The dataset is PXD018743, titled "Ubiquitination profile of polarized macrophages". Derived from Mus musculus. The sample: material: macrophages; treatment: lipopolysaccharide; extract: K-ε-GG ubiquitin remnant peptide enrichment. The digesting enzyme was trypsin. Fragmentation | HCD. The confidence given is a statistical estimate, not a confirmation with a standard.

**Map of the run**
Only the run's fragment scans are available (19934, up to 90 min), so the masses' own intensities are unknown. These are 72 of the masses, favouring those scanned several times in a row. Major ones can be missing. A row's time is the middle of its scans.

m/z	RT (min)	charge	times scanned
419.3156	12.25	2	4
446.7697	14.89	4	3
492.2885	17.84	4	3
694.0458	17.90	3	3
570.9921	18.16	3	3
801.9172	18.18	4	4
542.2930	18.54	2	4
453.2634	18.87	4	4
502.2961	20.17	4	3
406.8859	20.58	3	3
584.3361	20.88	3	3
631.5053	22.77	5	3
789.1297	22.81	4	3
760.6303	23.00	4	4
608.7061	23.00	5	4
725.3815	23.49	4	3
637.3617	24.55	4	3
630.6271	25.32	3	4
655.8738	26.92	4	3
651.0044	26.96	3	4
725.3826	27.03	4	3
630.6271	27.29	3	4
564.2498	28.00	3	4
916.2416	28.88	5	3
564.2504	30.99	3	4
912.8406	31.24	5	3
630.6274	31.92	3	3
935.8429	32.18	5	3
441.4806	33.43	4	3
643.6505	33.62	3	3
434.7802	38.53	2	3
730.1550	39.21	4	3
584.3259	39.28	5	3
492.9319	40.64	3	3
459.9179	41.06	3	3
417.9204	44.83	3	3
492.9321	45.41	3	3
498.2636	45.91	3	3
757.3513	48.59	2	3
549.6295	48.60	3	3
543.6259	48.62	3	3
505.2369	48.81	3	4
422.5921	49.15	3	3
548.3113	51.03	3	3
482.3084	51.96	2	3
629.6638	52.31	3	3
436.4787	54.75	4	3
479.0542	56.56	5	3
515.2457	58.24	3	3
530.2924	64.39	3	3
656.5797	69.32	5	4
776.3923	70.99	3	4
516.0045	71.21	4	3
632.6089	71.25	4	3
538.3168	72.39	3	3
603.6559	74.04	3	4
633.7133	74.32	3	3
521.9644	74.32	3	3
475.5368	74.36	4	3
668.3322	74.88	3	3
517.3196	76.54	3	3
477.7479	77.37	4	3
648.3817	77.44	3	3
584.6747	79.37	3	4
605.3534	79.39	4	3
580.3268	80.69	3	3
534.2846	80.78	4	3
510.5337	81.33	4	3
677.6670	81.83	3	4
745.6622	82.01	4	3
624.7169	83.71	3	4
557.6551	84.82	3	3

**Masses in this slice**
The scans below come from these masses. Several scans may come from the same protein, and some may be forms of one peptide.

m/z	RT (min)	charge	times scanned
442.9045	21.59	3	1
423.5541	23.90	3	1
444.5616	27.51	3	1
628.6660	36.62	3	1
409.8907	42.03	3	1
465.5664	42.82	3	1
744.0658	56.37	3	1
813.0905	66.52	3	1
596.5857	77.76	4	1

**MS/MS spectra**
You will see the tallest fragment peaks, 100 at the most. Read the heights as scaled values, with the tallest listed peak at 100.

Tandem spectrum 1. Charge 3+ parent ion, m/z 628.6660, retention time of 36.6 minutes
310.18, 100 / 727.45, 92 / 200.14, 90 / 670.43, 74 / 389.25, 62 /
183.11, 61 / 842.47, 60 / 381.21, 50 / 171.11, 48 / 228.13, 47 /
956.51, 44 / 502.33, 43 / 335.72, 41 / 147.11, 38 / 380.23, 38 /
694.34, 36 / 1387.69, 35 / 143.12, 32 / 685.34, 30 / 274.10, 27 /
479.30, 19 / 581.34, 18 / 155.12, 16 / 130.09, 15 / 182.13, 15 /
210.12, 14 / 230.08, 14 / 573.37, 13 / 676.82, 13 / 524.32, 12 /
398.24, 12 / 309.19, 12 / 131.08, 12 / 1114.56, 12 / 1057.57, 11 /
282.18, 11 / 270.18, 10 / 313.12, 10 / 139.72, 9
Sequences that fit:
  QVVAVTGDGTNDGPALK[GG]K [confident]
From: Plasma membrane calcium-transporting ATPase 1 (Atp2b1, G5E829) (or a close relative)
Marked peaks: 130.09 is y1-NH3 | 143.12 is int. VA-CO | 147.11 is y1 | 171.11 is int. VA | 200.14 is a2 | 210.12 is b2-H2O | 228.13 is b2 | 230.08 is int. ND | 270.18 is int. VVA | 274.10 is int. TGD | 282.18 is int. PAL | 309.19 is b3-H2O | 310.18 is b3-NH3 | 335.72 is y5++ | 380.23 is b4-H2O | 381.21 is b4-NH3 | 389.25 is y2 | 398.24 is b4 | 479.30 is b5-H2O | 502.33 is y3 | 524.32 is int. PALK[GG] | 573.37 is y4 | 670.43 is y5 | 685.34 is y13-H2O++ | 694.34 is y13++ | 727.45 is y6 | 842.47 is y7 | 956.51 is y8 | 1057.57 is y9 | 1387.69 is y13

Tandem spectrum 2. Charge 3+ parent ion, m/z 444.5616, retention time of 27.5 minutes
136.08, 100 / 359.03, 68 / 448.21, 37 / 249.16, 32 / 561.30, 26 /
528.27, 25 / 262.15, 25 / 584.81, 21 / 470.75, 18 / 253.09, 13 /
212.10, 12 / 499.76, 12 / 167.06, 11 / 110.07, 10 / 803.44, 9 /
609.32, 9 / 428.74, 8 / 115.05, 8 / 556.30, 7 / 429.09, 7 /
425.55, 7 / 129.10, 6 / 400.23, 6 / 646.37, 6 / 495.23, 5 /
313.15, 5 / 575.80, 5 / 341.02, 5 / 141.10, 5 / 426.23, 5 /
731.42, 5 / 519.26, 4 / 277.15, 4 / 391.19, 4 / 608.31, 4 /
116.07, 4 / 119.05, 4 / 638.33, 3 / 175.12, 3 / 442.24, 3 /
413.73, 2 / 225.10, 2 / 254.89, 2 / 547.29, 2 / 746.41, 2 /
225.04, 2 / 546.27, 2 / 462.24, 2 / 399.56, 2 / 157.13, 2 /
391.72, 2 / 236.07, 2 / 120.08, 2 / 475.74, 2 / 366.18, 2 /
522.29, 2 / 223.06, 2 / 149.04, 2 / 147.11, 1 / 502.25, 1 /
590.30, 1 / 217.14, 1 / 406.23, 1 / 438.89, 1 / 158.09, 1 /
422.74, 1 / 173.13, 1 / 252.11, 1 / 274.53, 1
Sequences that fit:
  YLDHK[GG]LGESR [confident]
From: Antiviral innate immune response receptor RIG-I (Rigi, Q6Q899)
Marked peaks: 110.07 is imm. H | 136.08 is imm. Y | 158.09 is y1-NH3 | 175.12 is y1 | 225.10 is int. DH-CO | 249.16 is a2 | 253.09 is int. DH | 262.15 is y2 | 277.15 is b2 | 366.18 is int. LDH | 391.19 is y3 | 438.89 is parent-NH3+++ | 448.21 is y4 | 462.24 is b7-H2O++ | 470.75 is y7++ | 495.23 is int. DHK[GG] | 519.26 is y8-H2O++ | 528.27 is y8++ | 561.30 is y5 | 575.80 is y9-H2O++ | 584.81 is y9++ | 608.31 is int. LDHK[GG] | 803.44 is y6

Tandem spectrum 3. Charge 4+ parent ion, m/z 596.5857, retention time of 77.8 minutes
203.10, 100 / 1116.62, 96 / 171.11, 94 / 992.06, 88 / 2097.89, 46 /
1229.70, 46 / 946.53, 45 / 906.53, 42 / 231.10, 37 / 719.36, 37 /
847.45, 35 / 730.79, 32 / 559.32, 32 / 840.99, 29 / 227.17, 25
Sequences that fit:
  AVTEGNLQK[GG]VIGIVKDEIQSK [probable]
From: Immunity-related GTPase family M protein 3 (Igtp, Q9DCE9)
Marked peaks: 171.11 is b2 | 203.10 is int. TE-CO | 231.10 is int. TE | 719.36 is y6 | 840.99 is y14-H2O++ | 847.45 is y7 | 906.53 is y15++ | 946.53 is y8 | 992.06 is y17++ | 1116.62 is y10 | 1229.70 is y11

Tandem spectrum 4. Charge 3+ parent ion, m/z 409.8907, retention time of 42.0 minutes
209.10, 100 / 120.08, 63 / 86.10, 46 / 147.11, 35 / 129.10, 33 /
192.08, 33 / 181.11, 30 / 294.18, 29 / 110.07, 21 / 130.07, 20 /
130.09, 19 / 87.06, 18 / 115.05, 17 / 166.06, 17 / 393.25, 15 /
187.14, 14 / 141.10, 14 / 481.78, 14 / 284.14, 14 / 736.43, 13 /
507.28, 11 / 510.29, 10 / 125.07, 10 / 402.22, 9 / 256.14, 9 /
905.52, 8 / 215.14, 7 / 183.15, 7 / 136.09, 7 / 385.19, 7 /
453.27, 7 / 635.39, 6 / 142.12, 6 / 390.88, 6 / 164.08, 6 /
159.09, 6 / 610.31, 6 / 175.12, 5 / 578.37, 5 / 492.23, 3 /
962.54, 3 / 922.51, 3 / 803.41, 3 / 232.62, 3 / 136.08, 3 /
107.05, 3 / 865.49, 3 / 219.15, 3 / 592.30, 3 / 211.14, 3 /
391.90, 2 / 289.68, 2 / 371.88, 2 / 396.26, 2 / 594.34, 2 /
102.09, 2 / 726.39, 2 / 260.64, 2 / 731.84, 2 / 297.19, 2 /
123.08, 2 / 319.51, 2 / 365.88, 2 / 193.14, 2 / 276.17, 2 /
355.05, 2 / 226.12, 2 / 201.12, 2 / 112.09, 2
Sequences that fit:
  AHPWTK[GG]VFK [confident]
From: Glycogen synthase kinase-3 alpha (Gsk3a, Q2NL51)
Marked peaks: 110.07 is imm. H | 120.08 is imm. F | 129.10 is y1-H2O | 130.09 is y1-NH3 | 147.11 is y1 | 159.09 is imm. W | 181.11 is a2 | 209.10 is b2 | 256.14 is int. PW-CO | 276.17 is y2-H2O | 284.14 is int. PW | 294.18 is y2 | 385.19 is int. PWT | 393.25 is y3 | 492.23 is b4 | 510.29 is y7++ | 635.39 is y4 | 736.43 is y5 | 922.51 is y6

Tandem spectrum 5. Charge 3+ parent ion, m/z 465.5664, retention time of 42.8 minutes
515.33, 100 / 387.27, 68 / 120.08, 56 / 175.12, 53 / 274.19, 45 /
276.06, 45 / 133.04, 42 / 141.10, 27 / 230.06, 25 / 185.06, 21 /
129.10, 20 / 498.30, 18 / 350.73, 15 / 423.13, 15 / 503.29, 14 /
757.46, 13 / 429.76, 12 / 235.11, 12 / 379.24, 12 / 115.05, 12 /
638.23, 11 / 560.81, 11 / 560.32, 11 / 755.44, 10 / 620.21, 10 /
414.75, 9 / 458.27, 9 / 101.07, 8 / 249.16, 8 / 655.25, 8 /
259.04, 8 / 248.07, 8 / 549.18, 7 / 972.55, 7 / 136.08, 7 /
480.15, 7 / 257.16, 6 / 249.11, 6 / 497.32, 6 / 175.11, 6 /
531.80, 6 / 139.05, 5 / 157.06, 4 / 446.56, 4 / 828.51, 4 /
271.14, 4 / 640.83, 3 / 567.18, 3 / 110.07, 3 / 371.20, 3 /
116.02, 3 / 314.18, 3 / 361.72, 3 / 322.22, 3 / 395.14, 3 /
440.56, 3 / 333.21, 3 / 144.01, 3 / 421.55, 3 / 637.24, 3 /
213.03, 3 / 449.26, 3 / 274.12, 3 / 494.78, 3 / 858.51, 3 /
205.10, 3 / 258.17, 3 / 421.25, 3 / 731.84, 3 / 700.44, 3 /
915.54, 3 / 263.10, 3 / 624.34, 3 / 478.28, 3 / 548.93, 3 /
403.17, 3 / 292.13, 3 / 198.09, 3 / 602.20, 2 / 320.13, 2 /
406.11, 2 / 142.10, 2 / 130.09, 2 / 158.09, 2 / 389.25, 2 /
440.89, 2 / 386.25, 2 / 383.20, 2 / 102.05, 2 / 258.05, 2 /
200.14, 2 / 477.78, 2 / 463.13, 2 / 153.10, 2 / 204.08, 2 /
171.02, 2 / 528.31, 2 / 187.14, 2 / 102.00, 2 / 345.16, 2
Sequences that fit:
  C[Carbamidomethyl]DFGSAK[GG]QLVR [confident]
From: Glycogen synthase kinase-3 alpha (Gsk3a, Q2NL51) (or a close relative)
Marked peaks: 101.07 is imm. Q | 120.08 is imm. F | 133.04 is a1 | 158.09 is y1-NH3 | 175.12 is y1 | 205.10 is int. FG | 235.11 is int. DF-CO | 248.07 is a2 | 257.16 is y2-NH3 | 258.05 is b2-H2O | 258.17 is y4++ | 263.10 is int. DF | 274.12 is int. FGS-H2O | 274.19 is y2 | 276.06 is b2 | 292.13 is int. FGS | 314.18 is int. AK[GG] | 320.13 is int. DFG | 371.20 is int. K[GG]Q | 379.24 is y5++ | 387.27 is y3 | 395.14 is a3 | 414.75 is y6++ | 423.13 is b3 | 449.26 is y7-H2O++ | 458.27 is y7++ | 477.78 is y8-H2O++ | 478.28 is y8-H2O++ isotope | 480.15 is b4 | 497.32 is y4-H2O | 498.30 is y4-NH3 | 515.33 is y4 | 549.18 is b5-H2O | 560.32 is y9++ | 567.18 is b5 | 620.21 is b6-H2O | 638.23 is b6 | 757.46 is y5 | 828.51 is y6 | 915.54 is y7 | 972.55 is y8

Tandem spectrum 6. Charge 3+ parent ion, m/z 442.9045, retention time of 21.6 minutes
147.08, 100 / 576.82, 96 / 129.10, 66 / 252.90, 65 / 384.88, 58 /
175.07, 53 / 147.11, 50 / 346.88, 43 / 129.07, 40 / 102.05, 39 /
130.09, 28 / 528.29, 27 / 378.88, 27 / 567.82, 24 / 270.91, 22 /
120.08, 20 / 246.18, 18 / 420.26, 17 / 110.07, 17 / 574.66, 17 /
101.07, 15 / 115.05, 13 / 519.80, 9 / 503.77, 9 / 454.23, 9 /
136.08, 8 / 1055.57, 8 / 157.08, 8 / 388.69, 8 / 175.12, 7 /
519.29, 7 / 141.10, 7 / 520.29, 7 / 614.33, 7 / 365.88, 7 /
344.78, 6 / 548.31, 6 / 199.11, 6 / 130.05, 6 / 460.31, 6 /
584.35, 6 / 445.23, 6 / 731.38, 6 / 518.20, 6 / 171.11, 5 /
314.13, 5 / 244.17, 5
Sequences that fit:
  SSPTDK[GG]HTLVK [confident]
From: Plasma membrane calcium-transporting ATPase 1 (Atp2b1, G5E829) (or a close relative)
Marked peaks: 110.07 is imm. H | 129.10 is y1-H2O | 130.09 is y1-NH3 | 147.08 is a2 | 147.11 is y1 | 171.11 is int. PT-CO | 175.07 is b2 | 199.11 is int. PT | 246.18 is y2 | 314.13 is int. PTD | 384.88 is y9+++ | 420.26 is y6++ | 460.31 is y4 | 519.29 is y8-H2O++ | 519.80 is y8-H2O++ isotope | 528.29 is y8++ | 567.82 is y9-H2O++ | 576.82 is y9++ | 1055.57 is y8

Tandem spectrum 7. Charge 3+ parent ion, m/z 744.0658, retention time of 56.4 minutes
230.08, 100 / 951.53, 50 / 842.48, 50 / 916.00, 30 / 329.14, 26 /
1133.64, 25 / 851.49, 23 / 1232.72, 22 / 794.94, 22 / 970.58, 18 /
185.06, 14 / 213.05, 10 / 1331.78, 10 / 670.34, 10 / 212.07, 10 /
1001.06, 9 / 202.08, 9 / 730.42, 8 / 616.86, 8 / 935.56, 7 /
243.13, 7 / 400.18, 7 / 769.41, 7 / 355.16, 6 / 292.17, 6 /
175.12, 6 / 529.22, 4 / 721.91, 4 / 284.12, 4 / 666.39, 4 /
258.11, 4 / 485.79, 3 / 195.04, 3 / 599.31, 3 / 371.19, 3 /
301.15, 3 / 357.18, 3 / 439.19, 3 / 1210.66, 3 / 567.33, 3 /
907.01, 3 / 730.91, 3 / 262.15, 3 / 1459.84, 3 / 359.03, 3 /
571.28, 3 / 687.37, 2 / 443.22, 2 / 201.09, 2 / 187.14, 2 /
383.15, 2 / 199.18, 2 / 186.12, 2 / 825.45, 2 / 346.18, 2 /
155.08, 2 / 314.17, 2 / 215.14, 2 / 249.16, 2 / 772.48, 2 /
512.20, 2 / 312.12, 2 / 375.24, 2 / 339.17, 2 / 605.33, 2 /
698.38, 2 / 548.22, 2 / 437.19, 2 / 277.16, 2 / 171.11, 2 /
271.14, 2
Sequences that fit:
  DNVAELEQVVYKPQK[GG]ISR [confident]
From: Antiviral innate immune response receptor RIG-I (Rigi, Q6Q899)
Marked peaks: 171.11 is int. VA | 175.12 is y1 | 201.09 is int. AE | 202.08 is a2 | 212.07 is b2-H2O | 213.05 is b2-NH3 | 215.14 is int. EL-CO | 230.08 is b2 | 243.13 is int. EL | 258.11 is int. EQ | 262.15 is y2 | 292.17 is int. YK | 301.15 is a3 | 312.12 is b3-NH3 | 314.17 is int. AEL | 329.14 is b3 | 339.17 is int. EQV-H2O | 357.18 is int. EQV | 371.19 is int. LEQ | 375.24 is y3 | 383.15 is b4-NH3 | 400.18 is b4 | 443.22 is int. AELE | 485.79 is y7++ | 512.20 is b5-NH3 | 529.22 is b5 | 567.33 is y8++ | 616.86 is y9++ | 666.39 is y10++ | 721.91 is y11-NH3++ | 730.42 is y11++ | 794.94 is y12++ | 825.45 is y6-NH3 | 842.48 is y6 | 851.49 is y13++ | 907.01 is y14-H2O++ | 916.00 is y14++ | 951.53 is y15++ | 970.58 is y7 | 1001.06 is y16++ | 1133.64 is y8 | 1232.72 is y9 | 1331.78 is y10 | 1459.84 is y11

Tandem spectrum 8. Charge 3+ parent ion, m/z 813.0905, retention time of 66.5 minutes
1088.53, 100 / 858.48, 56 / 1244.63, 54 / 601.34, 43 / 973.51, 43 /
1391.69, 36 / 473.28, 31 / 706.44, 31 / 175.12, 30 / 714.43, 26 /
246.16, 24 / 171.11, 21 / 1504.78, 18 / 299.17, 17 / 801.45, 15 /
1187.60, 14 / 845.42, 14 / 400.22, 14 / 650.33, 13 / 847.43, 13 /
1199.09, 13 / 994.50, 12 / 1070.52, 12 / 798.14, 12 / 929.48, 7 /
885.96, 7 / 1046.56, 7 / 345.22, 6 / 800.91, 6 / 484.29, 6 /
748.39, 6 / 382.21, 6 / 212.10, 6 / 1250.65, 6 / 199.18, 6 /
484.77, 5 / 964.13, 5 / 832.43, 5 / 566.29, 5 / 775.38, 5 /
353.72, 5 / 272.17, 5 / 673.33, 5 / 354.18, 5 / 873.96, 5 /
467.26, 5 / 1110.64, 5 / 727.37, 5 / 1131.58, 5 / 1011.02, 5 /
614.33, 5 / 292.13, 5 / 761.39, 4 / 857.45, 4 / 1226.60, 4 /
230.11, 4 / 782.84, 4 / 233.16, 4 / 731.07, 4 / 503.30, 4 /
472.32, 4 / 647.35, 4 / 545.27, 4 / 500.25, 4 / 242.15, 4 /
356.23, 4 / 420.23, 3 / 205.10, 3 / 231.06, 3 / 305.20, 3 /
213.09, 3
Sequences that fit:
  GLQTYQK[GG]LFGVDDGSLQQVAR [confident]
From: Immunity-related GTPase family M protein 3 (Igtp, Q9DCE9)
Marked peaks: 171.11 is b2 | 175.12 is y1 | 205.10 is int. FG | 212.10 is int. QT-H2O | 230.11 is int. QT | 231.06 is int. DD | 242.15 is int. LQ | 246.16 is y2 | 292.13 is int. YQ | 299.17 is b3 | 345.22 is y3 | 356.23 is int. K[GG]L | 382.21 is b4-H2O | 400.22 is b4 | 473.28 is y4 | 484.29 is int. QK[GG]L | 503.30 is int. K[GG]LF | 545.27 is b5-H2O | 601.34 is y5 | 647.35 is int. YQK[GG]L | 673.33 is b6-H2O | 714.43 is y6 | 858.48 is y8 | 873.96 is y15++ | 929.48 is y16-NH3++ | 973.51 is y9 | 1046.56 is b8 | 1070.52 is y10-H2O | 1088.53 is y10 | 1187.60 is y11 | 1244.63 is y12 | 1250.65 is b10 | 1391.69 is y13 | 1504.78 is y14

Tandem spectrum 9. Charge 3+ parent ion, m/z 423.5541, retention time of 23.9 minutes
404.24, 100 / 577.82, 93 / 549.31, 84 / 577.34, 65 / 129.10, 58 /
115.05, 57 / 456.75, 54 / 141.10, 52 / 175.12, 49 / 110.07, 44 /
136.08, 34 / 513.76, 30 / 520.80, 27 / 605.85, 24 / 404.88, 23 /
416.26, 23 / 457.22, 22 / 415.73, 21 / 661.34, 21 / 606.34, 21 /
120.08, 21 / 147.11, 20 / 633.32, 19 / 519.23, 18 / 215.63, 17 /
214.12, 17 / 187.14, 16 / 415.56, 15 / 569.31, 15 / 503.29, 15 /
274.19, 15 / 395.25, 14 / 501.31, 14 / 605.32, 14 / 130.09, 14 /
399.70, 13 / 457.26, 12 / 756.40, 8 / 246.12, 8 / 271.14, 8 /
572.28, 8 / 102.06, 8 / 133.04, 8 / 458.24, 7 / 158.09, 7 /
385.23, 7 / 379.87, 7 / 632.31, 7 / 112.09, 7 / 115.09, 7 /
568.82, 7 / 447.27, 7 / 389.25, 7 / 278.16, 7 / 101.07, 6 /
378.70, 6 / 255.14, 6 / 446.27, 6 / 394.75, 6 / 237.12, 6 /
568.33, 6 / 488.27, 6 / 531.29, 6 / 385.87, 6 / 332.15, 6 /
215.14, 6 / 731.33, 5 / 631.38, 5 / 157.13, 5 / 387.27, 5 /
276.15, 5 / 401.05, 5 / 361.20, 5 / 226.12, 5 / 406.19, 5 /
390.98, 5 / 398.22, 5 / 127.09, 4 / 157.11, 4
Sequences that fit:
  K[GG]LDHC[Carbamidomethyl]NIVR [confident]
From: Glycogen synthase kinase-3 alpha (Gsk3a, Q2NL51) (or a close relative)
Marked peaks: 110.07 is imm. H | 112.09 is imm. R-NH3 | 133.04 is imm. C(cam) | 157.11 is y1-H2O | 158.09 is y1-NH3 | 175.12 is y1 | 274.19 is y2 | 387.27 is y3 | 399.70 is y6++ | 457.22 is y7++ | 501.31 is y4 | 513.76 is y8++ | 661.34 is y5

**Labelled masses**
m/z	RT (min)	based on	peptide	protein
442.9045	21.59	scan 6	SSPTDK[GG]HTLVK	Atp2b1 (or a close relative)
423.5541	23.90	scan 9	K[GG]LDHC[Carbamidomethyl]NIVR	Gsk3a (or a close relative)
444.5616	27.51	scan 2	YLDHK[GG]LGESR	Rigi
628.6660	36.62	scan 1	QVVAVTGDGTNDGPALK[GG]K	Atp2b1 (or a close relative)
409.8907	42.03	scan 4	AHPWTK[GG]VFK	Gsk3a
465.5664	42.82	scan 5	C[Carbamidomethyl]DFGSAK[GG]QLVR	Gsk3a (or a close relative)
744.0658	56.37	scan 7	DNVAELEQVVYKPQK[GG]ISR	Rigi
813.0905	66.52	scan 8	GLQTYQK[GG]LFGVDDGSLQQVAR	Igtp
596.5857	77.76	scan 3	AVTEGNLQK[GG]VIGIVKDEIQSK	Igtp

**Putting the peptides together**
- Scans 1 and 6: 2 peptides of Plasma membrane calcium-transporting ATPase 1 (Atp2b1, G5E829). These scans cover residues 768-778 and 790-807 of its 1220 residues. Each could also come from a close relative.
- Scans 2 and 7: 2 peptides of Antiviral innate immune response receptor RIG-I (Rigi, Q6Q899). These scans cover residues 391-400 and 445-462 of its 926 residues.
- Scans 3 and 8: 2 peptides of Immunity-related GTPase family M protein 3 (Igtp, Q9DCE9). These scans cover residues 60-80 and 314-334 of its 423 residues.
- Scans 4, 5 and 9: 3 peptides of Glycogen synthase kinase-3 alpha (Gsk3a, Q2NL51). These scans cover residues 166-174, 262-272 and 361-369 of its 490 residues. 2 of the peptides could also come from a close relative.